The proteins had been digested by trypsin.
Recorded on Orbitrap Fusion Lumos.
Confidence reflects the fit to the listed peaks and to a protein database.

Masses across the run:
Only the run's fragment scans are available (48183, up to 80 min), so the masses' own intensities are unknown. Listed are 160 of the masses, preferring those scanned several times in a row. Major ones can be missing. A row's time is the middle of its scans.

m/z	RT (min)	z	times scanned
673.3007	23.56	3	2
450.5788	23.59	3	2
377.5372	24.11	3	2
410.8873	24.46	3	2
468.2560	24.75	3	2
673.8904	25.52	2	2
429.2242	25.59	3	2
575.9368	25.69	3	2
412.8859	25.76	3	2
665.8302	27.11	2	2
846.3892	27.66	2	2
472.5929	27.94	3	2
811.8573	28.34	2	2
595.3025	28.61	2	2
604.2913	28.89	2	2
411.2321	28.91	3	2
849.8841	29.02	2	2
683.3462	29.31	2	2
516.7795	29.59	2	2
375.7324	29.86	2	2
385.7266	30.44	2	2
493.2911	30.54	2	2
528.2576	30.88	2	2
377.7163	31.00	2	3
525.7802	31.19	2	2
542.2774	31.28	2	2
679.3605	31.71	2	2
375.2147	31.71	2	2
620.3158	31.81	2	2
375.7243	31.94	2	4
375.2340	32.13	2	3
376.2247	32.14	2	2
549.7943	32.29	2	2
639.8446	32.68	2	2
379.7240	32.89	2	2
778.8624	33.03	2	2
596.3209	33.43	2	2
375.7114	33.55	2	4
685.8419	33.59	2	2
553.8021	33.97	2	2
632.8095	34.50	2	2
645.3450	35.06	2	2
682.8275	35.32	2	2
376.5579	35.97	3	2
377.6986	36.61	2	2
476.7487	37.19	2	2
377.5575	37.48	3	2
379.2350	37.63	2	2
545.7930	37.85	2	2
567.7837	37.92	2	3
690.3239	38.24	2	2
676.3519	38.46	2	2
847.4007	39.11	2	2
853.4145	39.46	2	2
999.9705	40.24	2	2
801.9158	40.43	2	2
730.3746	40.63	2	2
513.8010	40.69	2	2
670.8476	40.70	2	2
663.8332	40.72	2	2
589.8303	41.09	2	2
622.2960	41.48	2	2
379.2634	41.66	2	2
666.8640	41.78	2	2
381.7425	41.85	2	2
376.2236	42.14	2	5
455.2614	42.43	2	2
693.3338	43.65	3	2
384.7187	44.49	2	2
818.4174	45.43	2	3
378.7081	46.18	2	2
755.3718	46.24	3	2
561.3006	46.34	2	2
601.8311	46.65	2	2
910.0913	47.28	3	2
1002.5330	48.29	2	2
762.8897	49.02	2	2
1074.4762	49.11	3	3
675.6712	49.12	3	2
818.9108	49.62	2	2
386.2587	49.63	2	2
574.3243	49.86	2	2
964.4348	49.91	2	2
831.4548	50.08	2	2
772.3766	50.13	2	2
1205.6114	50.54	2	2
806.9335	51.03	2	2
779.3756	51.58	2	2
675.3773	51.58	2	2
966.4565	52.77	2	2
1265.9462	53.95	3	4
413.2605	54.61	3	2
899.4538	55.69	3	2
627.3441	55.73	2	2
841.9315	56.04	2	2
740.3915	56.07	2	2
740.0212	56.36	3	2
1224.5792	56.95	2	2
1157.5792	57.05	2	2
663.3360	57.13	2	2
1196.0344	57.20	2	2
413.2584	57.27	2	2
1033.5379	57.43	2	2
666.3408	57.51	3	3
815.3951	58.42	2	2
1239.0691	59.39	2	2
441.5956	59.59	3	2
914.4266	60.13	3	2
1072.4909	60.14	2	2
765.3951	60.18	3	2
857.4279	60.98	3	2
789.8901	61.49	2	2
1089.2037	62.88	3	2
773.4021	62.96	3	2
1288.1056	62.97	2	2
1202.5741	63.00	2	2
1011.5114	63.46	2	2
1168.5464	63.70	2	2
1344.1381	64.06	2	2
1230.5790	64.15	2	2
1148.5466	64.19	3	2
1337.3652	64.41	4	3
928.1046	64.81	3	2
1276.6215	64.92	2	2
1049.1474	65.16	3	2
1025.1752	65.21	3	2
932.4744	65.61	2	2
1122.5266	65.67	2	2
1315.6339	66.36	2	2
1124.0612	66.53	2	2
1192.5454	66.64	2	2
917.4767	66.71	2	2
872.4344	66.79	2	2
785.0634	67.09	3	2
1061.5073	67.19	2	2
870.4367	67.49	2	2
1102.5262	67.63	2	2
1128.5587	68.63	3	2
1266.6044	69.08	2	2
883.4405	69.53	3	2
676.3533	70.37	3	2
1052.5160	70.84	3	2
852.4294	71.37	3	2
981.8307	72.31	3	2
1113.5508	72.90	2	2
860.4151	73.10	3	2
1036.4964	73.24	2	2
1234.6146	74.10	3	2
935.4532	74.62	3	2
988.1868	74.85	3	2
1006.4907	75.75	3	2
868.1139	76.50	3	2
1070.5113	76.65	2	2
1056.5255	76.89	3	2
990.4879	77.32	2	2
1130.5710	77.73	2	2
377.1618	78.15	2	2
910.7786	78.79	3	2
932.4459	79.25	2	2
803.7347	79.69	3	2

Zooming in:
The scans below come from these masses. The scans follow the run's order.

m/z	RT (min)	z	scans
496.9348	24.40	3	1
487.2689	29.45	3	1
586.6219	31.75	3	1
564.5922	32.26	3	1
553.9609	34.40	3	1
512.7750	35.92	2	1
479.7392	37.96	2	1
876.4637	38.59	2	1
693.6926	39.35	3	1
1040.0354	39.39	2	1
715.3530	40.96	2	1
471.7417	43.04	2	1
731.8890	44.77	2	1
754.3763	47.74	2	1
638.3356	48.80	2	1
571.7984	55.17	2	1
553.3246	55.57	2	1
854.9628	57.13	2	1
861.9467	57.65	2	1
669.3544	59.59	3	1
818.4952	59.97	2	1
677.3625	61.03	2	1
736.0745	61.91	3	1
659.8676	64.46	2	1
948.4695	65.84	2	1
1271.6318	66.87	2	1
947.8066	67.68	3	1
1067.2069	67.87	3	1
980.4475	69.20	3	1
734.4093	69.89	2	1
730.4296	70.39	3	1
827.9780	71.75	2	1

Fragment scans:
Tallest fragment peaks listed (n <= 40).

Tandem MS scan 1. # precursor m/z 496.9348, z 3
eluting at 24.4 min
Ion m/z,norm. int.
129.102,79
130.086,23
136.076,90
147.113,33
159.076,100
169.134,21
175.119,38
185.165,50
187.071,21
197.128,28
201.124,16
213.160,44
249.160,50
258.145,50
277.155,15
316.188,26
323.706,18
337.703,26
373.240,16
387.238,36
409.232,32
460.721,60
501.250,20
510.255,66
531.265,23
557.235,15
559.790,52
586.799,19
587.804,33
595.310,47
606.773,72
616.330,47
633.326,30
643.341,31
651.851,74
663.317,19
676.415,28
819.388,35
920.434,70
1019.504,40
Suggested sequence: TGVLVVTGEHSPHR (prob. 99%)
Peak labels:
175.119: y_1
409.232: y_3
633.326: y_5
819.388: y_7
920.434: y_8
460.721: y_8 2+
1019.504: y_9
510.255: y_9 2+
559.790: y_10 2+
616.330: y_11 2+
159.076: b_2
258.145: b_3
501.250: y_9-H2O 2+
185.165: VL-CO internal
187.071: GE internal
201.124: VT internal
213.160: VL internal

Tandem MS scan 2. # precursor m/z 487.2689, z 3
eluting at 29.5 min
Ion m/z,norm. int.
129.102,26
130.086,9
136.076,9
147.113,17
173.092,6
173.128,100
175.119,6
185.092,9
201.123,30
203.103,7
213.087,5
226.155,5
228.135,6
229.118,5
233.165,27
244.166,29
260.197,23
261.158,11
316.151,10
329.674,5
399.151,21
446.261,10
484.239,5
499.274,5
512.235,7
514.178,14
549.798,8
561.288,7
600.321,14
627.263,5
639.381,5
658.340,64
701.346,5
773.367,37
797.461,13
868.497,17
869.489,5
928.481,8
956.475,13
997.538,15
Suggested sequence: LFTTEAGSRPGVPK (prob. 99%)
Peak labels:
147.113: y_1
244.166: y_2
797.461: y_8
868.497: y_9
997.538: y_10
499.274: y_10 2+
549.798: y_11 2+
600.321: y_12 2+
261.158: b_2
129.102: y_1-H2O
130.086: y_1-NH3
226.155: y_2-H2O
233.165: a_2

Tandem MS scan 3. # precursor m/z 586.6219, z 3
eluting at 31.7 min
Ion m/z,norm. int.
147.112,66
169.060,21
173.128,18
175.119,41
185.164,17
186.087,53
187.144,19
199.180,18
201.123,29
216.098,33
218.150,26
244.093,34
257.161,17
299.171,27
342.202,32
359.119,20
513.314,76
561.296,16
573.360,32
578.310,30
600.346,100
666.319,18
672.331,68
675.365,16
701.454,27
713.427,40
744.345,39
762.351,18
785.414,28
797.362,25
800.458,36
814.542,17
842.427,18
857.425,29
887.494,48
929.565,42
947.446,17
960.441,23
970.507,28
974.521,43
Suggested sequence: no reliable match

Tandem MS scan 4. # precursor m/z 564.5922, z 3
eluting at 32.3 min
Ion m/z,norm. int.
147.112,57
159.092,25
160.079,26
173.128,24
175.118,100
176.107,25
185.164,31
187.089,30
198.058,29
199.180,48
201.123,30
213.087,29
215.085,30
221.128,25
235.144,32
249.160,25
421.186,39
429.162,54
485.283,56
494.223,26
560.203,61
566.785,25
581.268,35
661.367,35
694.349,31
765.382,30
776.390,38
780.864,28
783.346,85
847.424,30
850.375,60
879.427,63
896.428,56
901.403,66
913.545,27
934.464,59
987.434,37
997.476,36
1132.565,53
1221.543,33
Suggested sequence: MPDTDPTASDAEWKK (prob. 90%)
Peak labels:
147.112: y_1
661.367: y_5
776.390: y_6
934.464: y_8
1132.565: y_10
566.785: y_10 2+
780.864: y_14 2+
560.203: b_5
429.162: PDTD internal
159.092: Imm-W

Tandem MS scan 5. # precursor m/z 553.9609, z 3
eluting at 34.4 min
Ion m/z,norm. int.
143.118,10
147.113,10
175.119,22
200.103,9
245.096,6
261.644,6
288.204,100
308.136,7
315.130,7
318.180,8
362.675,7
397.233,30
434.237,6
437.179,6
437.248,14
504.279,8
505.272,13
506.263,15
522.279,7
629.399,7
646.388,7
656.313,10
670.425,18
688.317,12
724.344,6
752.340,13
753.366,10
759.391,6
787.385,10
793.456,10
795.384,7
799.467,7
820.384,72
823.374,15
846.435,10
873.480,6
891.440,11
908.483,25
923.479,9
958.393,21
Suggested sequence: not identified

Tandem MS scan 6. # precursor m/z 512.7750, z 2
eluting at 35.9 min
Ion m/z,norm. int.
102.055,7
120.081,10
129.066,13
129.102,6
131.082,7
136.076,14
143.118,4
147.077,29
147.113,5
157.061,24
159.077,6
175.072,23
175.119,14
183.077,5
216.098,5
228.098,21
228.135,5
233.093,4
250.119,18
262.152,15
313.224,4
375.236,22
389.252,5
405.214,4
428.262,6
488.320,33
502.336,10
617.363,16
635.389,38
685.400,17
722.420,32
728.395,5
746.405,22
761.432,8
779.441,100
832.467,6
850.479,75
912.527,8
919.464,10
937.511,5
Suggested sequence: QSSSLSLFR (prob. 75%)
Peak labels:
175.119: y_1
635.389: y_5
722.420: y_6
216.098: b_2
120.081: Imm-F

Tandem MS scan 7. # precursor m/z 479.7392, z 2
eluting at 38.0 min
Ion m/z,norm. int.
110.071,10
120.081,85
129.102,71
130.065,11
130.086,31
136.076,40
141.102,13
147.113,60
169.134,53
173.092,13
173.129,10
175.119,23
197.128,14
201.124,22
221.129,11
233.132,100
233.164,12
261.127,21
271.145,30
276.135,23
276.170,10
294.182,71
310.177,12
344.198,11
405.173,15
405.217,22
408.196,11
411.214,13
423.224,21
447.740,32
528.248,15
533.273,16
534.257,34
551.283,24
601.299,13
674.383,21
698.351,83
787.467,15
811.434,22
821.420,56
Suggested sequence: M[+15.9949]LFQEFK (prob. 99%)
Peak labels:
147.113: y_1
294.182: y_2
423.224: y_3
551.283: y_4
698.351: y_5
811.434: y_6
261.127: b_2
408.196: b_3
129.102: y_1-H2O
130.086: y_1-NH3
276.170: y_2-H2O
405.217: y_3-H2O
533.273: y_4-H2O
534.257: y_4-NH3
197.128: b_2-CH4SO
344.198: b_3-CH4SO
601.299: b_5-CH4SO
233.132: a_2
447.740: p-CH4SO 2+
276.135: FQ internal
120.081: Imm-F

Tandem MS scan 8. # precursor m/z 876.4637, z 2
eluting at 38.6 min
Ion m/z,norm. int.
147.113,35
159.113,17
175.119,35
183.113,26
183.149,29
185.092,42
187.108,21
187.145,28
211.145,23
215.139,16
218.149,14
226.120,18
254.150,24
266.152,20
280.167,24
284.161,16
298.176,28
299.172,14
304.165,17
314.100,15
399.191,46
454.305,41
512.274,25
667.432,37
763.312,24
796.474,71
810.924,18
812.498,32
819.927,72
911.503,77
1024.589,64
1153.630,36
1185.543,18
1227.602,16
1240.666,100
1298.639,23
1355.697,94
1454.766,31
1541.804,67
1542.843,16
Suggested sequence: LPSVDSEVD[+14.0157]EGRPPIK (prob. 25%) or LPSVDSE[+14.0157]VDEGRPPIK (prob. 20%)
The doubt is over which residue is modified.
Peak labels for the leading candidate:
147.113: y_1
454.305: y_4
667.432: y_6
796.474: y_7
1024.589: y_9
1153.630: y_10
1240.666: y_11
1355.697: y_12
1454.766: y_13
1541.804: y_14
819.927: y_15 2+
211.145: b_2
298.176: b_3
512.274: b_5
1298.639: b_12
810.924: y_15-H2O 2+
280.167: b_3-H2O
183.149: a_2
159.113: SV-CO internal
185.092: PS internal
187.108: SV internal
266.152: PSV-H2O internal
284.161: PSV internal
399.191: PSVD internal

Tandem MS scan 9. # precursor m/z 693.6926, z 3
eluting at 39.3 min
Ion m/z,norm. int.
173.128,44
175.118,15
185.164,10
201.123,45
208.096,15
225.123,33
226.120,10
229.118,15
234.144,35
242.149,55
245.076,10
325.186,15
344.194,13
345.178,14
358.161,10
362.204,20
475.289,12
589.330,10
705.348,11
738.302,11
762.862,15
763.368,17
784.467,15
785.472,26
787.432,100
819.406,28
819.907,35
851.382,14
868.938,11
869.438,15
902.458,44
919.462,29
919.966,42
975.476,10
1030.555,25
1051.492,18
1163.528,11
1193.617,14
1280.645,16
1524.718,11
Suggested sequence: LQTVLDESYKDPTNLQSK (prob. 99%)
Peak labels:
234.144: y_2
362.204: y_3
475.289: y_4
589.330: y_5
787.432: y_7
902.458: y_8
1030.555: y_9
1193.617: y_10
1280.645: y_11
705.348: y_12 2+
1524.718: y_13
762.862: y_13 2+
819.406: y_14 2+
868.938: y_15 2+
919.462: y_16 2+
242.149: b_2
344.194: y_3-H2O
345.178: y_3-NH3
225.123: b_2-NH3
325.186: b_3-H2O
173.128: TV-CO internal
201.123: TV internal
229.118: LD internal
245.076: DE internal
358.161: LDE internal
763.368: y_13 2+ isotope
819.907: y_14 2+ isotope
869.438: y_15 2+ isotope
919.966: y_16 2+ isotope

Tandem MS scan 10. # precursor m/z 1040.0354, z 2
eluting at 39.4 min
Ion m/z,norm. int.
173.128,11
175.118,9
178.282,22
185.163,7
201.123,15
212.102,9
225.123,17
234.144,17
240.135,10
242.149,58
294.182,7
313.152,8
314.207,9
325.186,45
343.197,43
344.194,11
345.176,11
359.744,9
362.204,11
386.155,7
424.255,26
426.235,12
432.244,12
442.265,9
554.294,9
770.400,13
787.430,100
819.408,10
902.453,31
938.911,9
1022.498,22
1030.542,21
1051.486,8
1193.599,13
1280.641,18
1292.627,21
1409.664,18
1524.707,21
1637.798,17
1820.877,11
Same neutral mass as scan 9, at another charge and at about the same time. Shared peaks include scan 9's y_3, y_7, y_8, y_9, y_10, y_11, y_13 and y_14 2+.
Suggested sequence: LQTVLDESYKDPTNLQSK (prob. 99%)
Peak labels:
234.144: y_2
362.204: y_3
787.430: y_7
902.453: y_8
1030.542: y_9
1193.599: y_10
1280.641: y_11
1409.664: y_12
1524.707: y_13
1637.798: y_14
819.408: y_14 2+
242.149: b_2
343.197: b_3
442.265: b_4
1292.627: b_11
344.194: y_3-H2O
345.176: y_3-NH3
770.400: y_7-NH3
1820.877: y_16-NH3
225.123: b_2-NH3
325.186: b_3-H2O
424.255: b_4-H2O
173.128: TV-CO internal
201.123: TV internal
313.152: PTN internal
314.207: TVL internal
426.235: PTNL internal
554.294: PTNLQ internal

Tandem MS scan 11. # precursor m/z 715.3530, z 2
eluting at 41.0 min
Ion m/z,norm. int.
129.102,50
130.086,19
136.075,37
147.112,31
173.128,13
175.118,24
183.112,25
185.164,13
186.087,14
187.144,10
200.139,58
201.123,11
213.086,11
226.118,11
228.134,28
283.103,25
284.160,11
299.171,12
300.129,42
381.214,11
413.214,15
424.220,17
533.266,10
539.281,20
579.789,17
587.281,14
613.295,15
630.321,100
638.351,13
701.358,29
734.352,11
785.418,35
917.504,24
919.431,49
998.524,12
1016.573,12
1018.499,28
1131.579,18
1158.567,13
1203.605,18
Suggested sequence: SSQENVFVSASFK (prob. 99%)
Peak labels:
147.112: y_1
381.214: y_3
539.281: y_5
638.351: y_6
785.418: y_7
998.524: y_9
129.102: y_1-H2O
130.086: y_1-NH3

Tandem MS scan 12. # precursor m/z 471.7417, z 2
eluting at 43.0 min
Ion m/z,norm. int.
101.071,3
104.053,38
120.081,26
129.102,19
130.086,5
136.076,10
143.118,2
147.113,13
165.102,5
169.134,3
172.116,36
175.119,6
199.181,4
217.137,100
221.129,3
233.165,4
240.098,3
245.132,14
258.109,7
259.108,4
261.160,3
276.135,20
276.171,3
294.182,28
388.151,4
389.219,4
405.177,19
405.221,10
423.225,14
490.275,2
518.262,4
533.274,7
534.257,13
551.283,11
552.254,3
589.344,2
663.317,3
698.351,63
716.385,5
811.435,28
Relative to scan 7, the neutral mass is about 16.00 Da lighter. Recurring here: scan 7's y_1, y_2, y_3, y_4, y_5 and y_6. Moved by the same mass: that scan's b_2 to 245.132.
Suggested sequence: MLFQEFK (prob. 99%)
Peak labels:
147.113: y_1
294.182: y_2
423.225: y_3
551.283: y_4
698.351: y_5
811.435: y_6
245.132: b_2
129.102: y_1-H2O
130.086: y_1-NH3
276.171: y_2-H2O
533.274: y_4-H2O
534.257: y_4-NH3
217.137: a_2
233.165: LF-CO internal
240.098: QE-H2O internal
258.109: QE internal
261.160: LF internal
276.135: FQ internal
389.219: LFQ internal
405.177: FQE internal
518.262: LFQE internal
101.071: Imm-Q
104.053: Imm-M
120.081: Imm-F

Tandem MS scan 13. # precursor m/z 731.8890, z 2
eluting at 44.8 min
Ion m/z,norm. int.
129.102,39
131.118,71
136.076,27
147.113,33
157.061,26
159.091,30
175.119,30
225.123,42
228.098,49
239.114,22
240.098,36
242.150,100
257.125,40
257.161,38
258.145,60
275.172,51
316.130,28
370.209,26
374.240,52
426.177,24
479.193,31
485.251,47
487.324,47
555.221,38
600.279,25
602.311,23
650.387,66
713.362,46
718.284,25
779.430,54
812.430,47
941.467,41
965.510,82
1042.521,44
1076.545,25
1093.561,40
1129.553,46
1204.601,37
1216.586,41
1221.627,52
Suggested sequence: LQQQWEYLVQK (prob. 99%)
Peak labels:
147.113: y_1
275.172: y_2
374.240: y_3
487.324: y_4
650.387: y_5
779.430: y_6
965.510: y_7
1093.561: y_8
1221.627: y_9
242.150: b_2
370.209: b_3
129.102: y_1-H2O
257.161: y_2-H2O
258.145: y_2-NH3
1076.545: y_8-NH3
1204.601: y_9-NH3
602.311: y_9-H2O 2+
225.123: b_2-NH3
257.125: QQ internal
316.130: WE internal
479.193: WEY internal
136.076: Imm-Y
159.091: Imm-W

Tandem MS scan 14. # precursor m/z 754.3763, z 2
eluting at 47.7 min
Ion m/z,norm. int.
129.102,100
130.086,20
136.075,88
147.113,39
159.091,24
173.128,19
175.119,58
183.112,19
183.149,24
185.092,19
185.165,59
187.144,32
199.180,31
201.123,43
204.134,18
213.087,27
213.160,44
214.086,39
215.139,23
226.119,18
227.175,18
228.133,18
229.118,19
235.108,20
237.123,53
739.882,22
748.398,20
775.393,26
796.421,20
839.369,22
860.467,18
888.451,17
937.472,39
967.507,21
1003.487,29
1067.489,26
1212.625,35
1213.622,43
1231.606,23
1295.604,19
Suggested sequence: LVEVDLWM[+15.9949]SGGGTK (prob. 90%)
Peak labels:
147.113: y_1
839.369: y_8
1067.489: y_10
1295.604: y_12
213.160: b_2
129.102: y_1-H2O
130.086: y_1-NH3
888.451: y_9-CH4SO
1003.487: y_10-CH4SO
185.165: a_2
159.091: Imm-W

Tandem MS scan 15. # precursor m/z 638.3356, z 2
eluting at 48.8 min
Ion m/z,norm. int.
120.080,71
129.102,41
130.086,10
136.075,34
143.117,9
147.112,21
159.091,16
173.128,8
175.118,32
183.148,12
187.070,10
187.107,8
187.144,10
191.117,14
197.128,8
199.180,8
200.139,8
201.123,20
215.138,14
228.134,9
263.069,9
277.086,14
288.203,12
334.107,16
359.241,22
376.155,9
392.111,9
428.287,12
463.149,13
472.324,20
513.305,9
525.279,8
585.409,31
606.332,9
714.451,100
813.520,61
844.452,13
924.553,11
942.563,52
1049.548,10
Suggested sequence: ADM[+15.9949]EVELLALR (prob. 99%)
Peak labels:
175.118: y_1
288.203: y_2
359.241: y_3
472.324: y_4
585.409: y_5
714.451: y_6
813.520: y_7
942.563: y_8
187.070: b_2
334.107: b_3
463.149: b_4
924.553: y_8-H2O
606.332: p-CH4SO 2+
263.069: DM[+15.9949] internal
277.086: M[+15.9949]E internal
376.155: M[+15.9949]EV internal
392.111: DM[+15.9949]E internal

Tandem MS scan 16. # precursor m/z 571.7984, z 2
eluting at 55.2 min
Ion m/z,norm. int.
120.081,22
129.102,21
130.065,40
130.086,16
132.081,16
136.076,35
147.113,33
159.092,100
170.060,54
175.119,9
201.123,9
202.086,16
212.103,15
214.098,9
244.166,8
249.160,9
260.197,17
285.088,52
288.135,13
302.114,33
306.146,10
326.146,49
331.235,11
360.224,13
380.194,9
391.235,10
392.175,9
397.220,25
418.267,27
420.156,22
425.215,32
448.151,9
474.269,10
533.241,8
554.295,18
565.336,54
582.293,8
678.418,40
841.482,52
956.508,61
Suggested sequence: WDYIFSAIK (prob. 99%)
Peak labels:
147.113: y_1
260.197: y_2
331.235: y_3
418.267: y_4
565.336: y_5
678.418: y_6
841.482: y_7
956.508: y_8
302.114: b_2
129.102: y_1-H2O
130.086: y_1-NH3
201.123: y_4-NH3 2+
288.135: FSA-H2O internal
306.146: FSA internal
120.081: Imm-F
136.076: Imm-Y
159.092: Imm-W

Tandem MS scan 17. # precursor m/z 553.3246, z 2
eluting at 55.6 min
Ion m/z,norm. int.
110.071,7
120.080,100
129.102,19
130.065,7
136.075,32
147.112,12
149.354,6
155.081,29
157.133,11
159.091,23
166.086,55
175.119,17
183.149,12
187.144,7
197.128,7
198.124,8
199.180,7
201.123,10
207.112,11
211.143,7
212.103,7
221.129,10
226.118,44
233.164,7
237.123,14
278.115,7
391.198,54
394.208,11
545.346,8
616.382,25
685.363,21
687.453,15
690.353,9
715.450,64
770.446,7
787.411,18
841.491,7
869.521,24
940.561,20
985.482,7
Suggested sequence: KGVLFAVPGAF (prob. 99%)
Peak labels:
166.086: y_1
237.123: y_2
391.198: y_4
545.346: b_5
616.382: b_6
715.450: b_7
869.521: b_9
940.561: b_10
687.453: a_7
155.081: PG internal
197.128: VP internal
226.118: PGA internal
120.080: Imm-F

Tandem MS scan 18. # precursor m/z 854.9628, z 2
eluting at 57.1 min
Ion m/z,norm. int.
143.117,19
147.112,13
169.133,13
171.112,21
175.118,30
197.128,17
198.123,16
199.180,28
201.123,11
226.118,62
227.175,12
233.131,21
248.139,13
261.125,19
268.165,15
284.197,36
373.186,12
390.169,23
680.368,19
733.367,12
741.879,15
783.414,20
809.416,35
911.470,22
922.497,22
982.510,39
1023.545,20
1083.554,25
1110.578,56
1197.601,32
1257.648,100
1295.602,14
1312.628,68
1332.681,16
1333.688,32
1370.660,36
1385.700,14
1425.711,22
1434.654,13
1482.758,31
Suggested sequence: LIPQFSTIEYTLQR (prob. 90%)
Peak labels:
175.118: y_1
680.368: y_5
809.416: y_6
922.497: y_7
1023.545: y_8
1110.578: y_9
1257.648: y_10
1385.700: y_11
1482.758: y_12
741.879: y_12 2+
227.175: b_2
733.367: y_12-NH3 2+
199.180: a_2
373.186: PQF internal

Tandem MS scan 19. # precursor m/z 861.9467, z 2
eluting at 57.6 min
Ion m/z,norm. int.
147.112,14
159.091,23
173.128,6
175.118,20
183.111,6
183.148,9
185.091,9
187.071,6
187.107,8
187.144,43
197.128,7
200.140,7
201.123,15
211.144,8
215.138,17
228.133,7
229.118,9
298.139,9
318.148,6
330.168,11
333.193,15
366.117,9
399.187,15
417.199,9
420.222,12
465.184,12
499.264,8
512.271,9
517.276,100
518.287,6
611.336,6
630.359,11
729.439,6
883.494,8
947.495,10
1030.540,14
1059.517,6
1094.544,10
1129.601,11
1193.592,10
Suggested sequence: TLDSLVM[+15.9949]AM[+15.9949]VIPSWK (prob. 99%)
Peak labels:
147.112: y_1
333.193: y_2
420.222: y_3
517.276: y_4
630.359: y_5
729.439: y_6
947.495: y_8
1094.544: y_9
1193.592: y_10
215.138: b_2
330.168: b_3
417.199: b_4
499.264: y_4-H2O
1030.540: y_9-CH4SO
1129.601: y_10-CH4SO
197.128: b_2-H2O
399.187: b_4-H2O
512.271: b_5-H2O
611.336: b_6-H2O
187.144: a_2
173.128: SL-CO internal
183.111: SL-H2O internal
183.148: IP-CO internal
185.091: PS internal
201.123: SL internal
211.144: IP internal
229.118: LD internal
318.148: VM[+15.9949]A internal
366.117: M[+15.9949]AM[+15.9949] internal
465.184: VM[+15.9949]AM[+15.9949] internal
159.091: Imm-W

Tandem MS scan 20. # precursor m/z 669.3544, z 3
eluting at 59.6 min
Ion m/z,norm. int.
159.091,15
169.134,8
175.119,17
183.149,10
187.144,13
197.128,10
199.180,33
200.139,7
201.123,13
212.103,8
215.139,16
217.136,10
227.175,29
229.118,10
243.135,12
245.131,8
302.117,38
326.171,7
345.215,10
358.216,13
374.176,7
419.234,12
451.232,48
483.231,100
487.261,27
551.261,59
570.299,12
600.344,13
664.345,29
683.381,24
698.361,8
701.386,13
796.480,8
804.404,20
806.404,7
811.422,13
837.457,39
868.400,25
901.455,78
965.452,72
Suggested sequence: IIMLETIAGVPGM[+15.9949]IAGM[+15.9949]TR (prob. 99%)
Peak labels:
175.119: y_1
212.103: y_3 2+
551.261: y_5
664.345: y_6
868.400: y_8
965.452: y_9
483.231: y_9 2+
227.175: b_2
358.216: b_3
600.344: b_5
701.386: b_6
487.261: y_5-CH4SO
804.404: y_8-CH4SO
901.455: y_9-CH4SO
451.232: y_9-CH4SO 2+
683.381: b_6-H2O
199.180: a_2
169.134: VP-CO internal
187.144: TI-CO internal
197.128: VP internal
215.139: TI internal
217.136: IM-CO internal
243.135: LE internal
245.131: IM internal
302.117: PGM[+15.9949] internal
374.176: MLE internal

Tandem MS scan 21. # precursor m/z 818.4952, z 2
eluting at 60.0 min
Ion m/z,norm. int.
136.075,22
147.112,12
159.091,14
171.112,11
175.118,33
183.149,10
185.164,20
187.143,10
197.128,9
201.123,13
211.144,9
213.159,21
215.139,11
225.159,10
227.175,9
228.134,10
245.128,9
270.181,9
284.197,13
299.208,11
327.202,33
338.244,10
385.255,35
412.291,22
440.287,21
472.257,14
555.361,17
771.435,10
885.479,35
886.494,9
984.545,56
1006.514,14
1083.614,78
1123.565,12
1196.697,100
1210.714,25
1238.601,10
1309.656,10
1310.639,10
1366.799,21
Suggested sequence: GVLGIIVVNSEGIPIR (prob. 99%)
Peak labels:
175.118: y_1
385.255: y_3
555.361: y_5
771.435: y_7
885.479: y_8
984.545: y_9
1083.614: y_10
1196.697: y_11
1366.799: y_13
270.181: b_3
327.202: b_4
440.287: b_5
299.208: a_4
412.291: a_5
171.112: LG internal
183.149: IP-CO internal
185.164: VL-CO internal
211.144: IP internal
213.159: VL internal
227.175: II internal
284.197: LGI internal

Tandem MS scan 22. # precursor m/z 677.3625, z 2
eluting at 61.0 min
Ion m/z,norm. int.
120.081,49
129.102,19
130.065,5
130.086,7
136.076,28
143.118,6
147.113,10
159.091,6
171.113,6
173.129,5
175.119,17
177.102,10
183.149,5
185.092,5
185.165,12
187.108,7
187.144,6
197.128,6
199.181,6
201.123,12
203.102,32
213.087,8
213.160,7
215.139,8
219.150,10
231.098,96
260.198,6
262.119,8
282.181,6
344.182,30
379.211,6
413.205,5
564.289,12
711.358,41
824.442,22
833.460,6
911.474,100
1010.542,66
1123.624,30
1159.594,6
Suggested sequence: TEIVSLFNAFGR (prob. 99%)
Peak labels:
175.119: y_1
379.211: y_3
564.289: y_5
711.358: y_6
824.442: y_7
911.474: y_8
1010.542: y_9
1123.624: y_10
231.098: b_2
344.182: b_3
213.087: b_2-H2O
203.102: a_2
173.129: SL-CO internal
185.165: IV-CO internal
187.108: VS internal
201.123: SL internal
213.160: IV internal
262.119: FN internal
120.081: Imm-F

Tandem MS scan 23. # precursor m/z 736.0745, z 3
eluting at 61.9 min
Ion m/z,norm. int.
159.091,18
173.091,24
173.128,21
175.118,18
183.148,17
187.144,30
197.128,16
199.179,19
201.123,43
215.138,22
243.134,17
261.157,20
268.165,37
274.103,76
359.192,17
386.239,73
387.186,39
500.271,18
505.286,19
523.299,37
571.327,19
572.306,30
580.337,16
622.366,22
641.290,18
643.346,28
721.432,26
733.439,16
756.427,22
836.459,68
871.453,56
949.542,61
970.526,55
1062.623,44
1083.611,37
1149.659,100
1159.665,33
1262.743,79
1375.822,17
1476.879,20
Suggested sequence: ATISNDGATIISLLDVVHPAAK (prob. 99%)
Peak labels:
386.239: y_4
523.299: y_5
622.366: y_6
721.432: y_7
836.459: y_8
949.542: y_9
1062.623: y_10
1149.659: y_11
1262.743: y_12
1375.822: y_13
1476.879: y_14
173.091: b_2
201.123: y_2-NH3
268.165: b_3-H2O
641.290: b_7-H2O
187.144: TI-CO internal
197.128: TI-H2O internal
215.138: TI internal

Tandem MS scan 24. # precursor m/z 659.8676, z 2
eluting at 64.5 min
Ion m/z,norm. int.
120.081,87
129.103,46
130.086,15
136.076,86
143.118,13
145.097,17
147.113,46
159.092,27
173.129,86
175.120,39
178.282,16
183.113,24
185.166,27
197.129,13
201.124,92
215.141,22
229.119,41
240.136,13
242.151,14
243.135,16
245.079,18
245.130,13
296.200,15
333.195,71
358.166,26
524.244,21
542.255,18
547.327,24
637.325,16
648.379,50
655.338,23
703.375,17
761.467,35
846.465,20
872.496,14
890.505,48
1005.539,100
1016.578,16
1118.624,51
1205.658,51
Suggested sequence: LSLDELTTIWK (prob. 99%)
Peak labels:
147.113: y_1
333.195: y_2
547.327: y_4
648.379: y_5
761.467: y_6
890.505: y_7
1005.539: y_8
1118.624: y_9
1205.658: y_10
201.124: b_2
129.103: y_1-H2O
130.086: y_1-NH3
872.496: y_7-H2O
183.113: b_2-H2O
296.200: b_3-H2O
173.129: a_2
197.129: LT-H2O internal
215.141: LT internal
229.119: LD internal
243.135: EL internal
245.079: DE internal
358.166: LDE internal
159.092: Imm-W

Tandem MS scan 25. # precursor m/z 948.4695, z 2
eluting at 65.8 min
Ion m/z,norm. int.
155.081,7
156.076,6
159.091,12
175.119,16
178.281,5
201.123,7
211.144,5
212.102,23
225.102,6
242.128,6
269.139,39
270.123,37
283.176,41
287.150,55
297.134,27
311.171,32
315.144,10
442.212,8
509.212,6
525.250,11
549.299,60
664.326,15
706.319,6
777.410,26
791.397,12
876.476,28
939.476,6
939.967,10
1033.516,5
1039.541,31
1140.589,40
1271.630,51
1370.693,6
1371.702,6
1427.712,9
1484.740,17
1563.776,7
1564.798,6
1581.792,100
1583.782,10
Suggested sequence: no peptide assigned

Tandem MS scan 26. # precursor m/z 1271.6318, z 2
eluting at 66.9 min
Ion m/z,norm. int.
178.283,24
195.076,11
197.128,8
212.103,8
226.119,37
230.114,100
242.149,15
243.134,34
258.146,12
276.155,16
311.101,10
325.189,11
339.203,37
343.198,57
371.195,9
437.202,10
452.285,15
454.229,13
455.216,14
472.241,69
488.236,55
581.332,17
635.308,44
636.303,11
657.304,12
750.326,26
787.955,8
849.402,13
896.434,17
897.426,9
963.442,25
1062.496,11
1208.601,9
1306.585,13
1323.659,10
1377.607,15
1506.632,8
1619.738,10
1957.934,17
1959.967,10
Suggested sequence: TQLEIPQLLEAEDVNVDFPDEK (prob. 99%)
Peak labels:
276.155: y_2
488.236: y_4
635.308: y_5
750.326: y_6
849.402: y_7
963.442: y_8
1062.496: y_9
1306.585: y_11
1377.607: y_12
1506.632: y_13
1619.738: y_14
1957.934: y_17
230.114: b_2
343.198: b_3
472.241: b_4
258.146: y_2-H2O
212.103: b_2-H2O
325.189: b_3-H2O
454.229: b_4-H2O
455.216: b_4-NH3
226.119: PQ internal
242.149: QL internal
243.134: LE internal
339.203: IPQ internal
371.195: QLE internal
452.285: IPQL internal
581.332: PQLLE internal

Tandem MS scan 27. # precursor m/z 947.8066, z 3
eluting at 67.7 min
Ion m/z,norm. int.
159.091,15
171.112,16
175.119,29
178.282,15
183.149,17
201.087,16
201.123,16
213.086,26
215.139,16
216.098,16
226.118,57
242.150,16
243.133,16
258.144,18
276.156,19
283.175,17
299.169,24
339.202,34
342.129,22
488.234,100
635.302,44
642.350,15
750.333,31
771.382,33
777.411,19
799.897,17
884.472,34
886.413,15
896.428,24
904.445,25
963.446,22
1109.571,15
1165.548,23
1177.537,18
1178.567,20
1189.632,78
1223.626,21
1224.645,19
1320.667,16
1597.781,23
Against scan 26, this peptide measures about 299.15 Da heavier. Recurring here: that scan's y_2, y_4, y_5, y_6 and y_8. Moved by the same mass: scan 26's b_3 to 642.350 (b_6 here), b_4 to 771.382 (b_7 here).
Suggested sequence: VAETQLEIPQLLEAEDVNVDFPDEK (prob. 90%)
Peak labels:
276.156: y_2
488.234: y_4
635.302: y_5
750.333: y_6
963.446: y_8
1177.537: y_10
171.112: b_2
642.350: b_6
771.382: b_7
884.472: b_8
1109.571: b_10
258.144: y_2-H2O
339.202: IPQ internal
342.129: PDE internal

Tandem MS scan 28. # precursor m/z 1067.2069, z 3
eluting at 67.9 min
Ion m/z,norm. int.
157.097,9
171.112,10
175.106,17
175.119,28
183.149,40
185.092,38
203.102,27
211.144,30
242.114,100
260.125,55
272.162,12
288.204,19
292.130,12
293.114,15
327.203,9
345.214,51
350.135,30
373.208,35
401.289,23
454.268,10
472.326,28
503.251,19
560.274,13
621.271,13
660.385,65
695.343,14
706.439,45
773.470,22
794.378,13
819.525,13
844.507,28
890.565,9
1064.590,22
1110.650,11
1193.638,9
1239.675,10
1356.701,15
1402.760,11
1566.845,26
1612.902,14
Suggested sequence: not identified

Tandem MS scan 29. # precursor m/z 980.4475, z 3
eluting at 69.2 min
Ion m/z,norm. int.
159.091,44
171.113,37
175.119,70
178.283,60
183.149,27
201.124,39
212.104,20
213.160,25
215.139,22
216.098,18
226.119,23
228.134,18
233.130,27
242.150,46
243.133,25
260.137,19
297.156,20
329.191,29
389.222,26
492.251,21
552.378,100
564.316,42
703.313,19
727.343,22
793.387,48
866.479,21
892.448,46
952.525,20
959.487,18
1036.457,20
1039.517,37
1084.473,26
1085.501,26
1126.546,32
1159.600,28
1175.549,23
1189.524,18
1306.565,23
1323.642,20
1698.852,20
Suggested sequence: unidentified

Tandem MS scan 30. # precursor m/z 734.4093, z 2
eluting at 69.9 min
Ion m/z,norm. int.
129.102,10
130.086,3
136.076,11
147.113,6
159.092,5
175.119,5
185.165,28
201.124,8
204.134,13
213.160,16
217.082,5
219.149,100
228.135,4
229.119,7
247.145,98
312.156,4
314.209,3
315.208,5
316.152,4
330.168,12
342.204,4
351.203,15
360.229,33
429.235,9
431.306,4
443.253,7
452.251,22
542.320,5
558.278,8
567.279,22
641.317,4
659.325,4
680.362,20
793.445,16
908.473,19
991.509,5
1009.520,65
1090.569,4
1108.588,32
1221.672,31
Suggested sequence: FVLVTDILDTFGK (prob. 99%)
Peak labels:
147.113: y_1
204.134: y_2
351.203: y_3
452.251: y_4
567.279: y_5
680.362: y_6
793.445: y_7
908.473: y_8
1009.520: y_9
1108.588: y_10
1221.672: y_11
247.145: b_2
360.229: b_3
129.102: y_1-H2O
130.086: y_1-NH3
991.509: y_9-H2O
1090.569: y_10-H2O
219.149: a_2
185.165: VL-CO internal
201.124: VT internal
213.160: VL internal
217.082: TD internal
229.119: DI internal
312.156: TDI-H2O internal
314.209: LVT internal
316.152: VTD internal
330.168: TDI internal
342.204: DIL internal
429.235: LVTD internal
443.253: TDIL internal

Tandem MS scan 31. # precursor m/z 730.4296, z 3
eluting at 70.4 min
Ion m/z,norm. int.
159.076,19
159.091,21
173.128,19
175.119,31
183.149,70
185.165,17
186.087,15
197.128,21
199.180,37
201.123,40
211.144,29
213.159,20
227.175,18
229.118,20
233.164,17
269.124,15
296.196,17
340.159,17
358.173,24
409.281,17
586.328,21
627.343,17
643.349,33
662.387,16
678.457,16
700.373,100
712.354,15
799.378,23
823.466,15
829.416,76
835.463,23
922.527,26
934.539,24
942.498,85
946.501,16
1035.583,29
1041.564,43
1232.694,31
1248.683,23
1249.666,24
Suggested sequence: SAAGAIGVPVVLLVLEGGPNTVR (prob. 99%)
Peak labels:
175.119: y_1
586.328: y_5
643.349: y_6
700.373: y_7
829.416: y_8
942.498: y_9
1041.564: y_10
159.076: b_2
358.173: b_5
627.343: b_8
823.466: b_10
922.527: b_11
269.124: b_4-H2O
340.159: b_5-H2O
173.128: TV-CO internal
185.165: VL-CO internal
197.128: VP internal
199.180: LL-CO internal
201.123: TV internal
213.159: VL internal
227.175: LL internal
296.196: VPV internal
409.281: PVVL internal

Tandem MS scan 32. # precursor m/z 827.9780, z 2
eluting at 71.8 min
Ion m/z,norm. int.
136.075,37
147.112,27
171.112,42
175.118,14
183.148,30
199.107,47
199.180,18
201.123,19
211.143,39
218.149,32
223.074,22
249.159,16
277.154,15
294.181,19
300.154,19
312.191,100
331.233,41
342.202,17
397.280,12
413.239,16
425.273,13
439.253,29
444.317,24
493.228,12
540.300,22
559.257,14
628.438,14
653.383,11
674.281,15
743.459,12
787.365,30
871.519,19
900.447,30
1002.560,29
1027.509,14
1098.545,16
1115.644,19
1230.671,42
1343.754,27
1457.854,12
Suggested sequence: VP[+15.9949]LVDLMQDALILAK (prob. 99%)
Peak labels:
147.112: y_1
218.149: y_2
331.233: y_3
444.317: y_4
628.438: y_6
743.459: y_7
871.519: y_8
1002.560: y_9
1115.644: y_10
1230.671: y_11
425.273: b_4
540.300: b_5
653.383: b_6
1027.509: b_9
1098.545: b_10
201.123: y_2-NH3
397.280: a_4
300.154: DAL internal
413.239: DALI internal

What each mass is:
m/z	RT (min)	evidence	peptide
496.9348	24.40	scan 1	TGVLVVTGEHSPHR
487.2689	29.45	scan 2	LFTTEAGSRPGVPK
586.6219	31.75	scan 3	no label
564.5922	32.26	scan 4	MPDTDPTASDAEWKK
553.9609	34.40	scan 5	no label
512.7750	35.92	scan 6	QSSSLSLFR (uncertain)
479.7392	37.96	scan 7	M[+15.9949]LFQEFK
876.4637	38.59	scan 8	LPSVDSEVD[+14.0157]EGRPPIK (only a guess)
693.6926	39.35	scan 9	LQTVLDESYKDPTNLQSK
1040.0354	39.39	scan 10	LQTVLDESYKDPTNLQSK
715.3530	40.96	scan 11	SSQENVFVSASFK
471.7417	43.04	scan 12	MLFQEFK
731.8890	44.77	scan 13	LQQQWEYLVQK
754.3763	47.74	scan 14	LVEVDLWM[+15.9949]SGGGTK
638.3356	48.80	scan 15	ADM[+15.9949]EVELLALR
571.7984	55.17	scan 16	WDYIFSAIK
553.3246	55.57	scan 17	KGVLFAVPGAF
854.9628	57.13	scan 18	LIPQFSTIEYTLQR
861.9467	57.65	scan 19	TLDSLVM[+15.9949]AM[+15.9949]VIPSWK
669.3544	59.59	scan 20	IIMLETIAGVPGM[+15.9949]IAGM[+15.9949]TR
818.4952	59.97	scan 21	GVLGIIVVNSEGIPIR
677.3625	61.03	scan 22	TEIVSLFNAFGR
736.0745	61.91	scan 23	ATISNDGATIISLLDVVHPAAK
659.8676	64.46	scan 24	LSLDELTTIWK
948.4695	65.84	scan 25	no label
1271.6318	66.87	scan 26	TQLEIPQLLEAEDVNVDFPDEK
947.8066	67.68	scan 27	VAETQLEIPQLLEAEDVNVDFPDEK
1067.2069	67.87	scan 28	no label
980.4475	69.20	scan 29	no label
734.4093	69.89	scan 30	FVLVTDILDTFGK
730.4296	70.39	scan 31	SAAGAIGVPVVLLVLEGGPNTVR
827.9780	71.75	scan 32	VP[+15.9949]LVDLMQDALILAK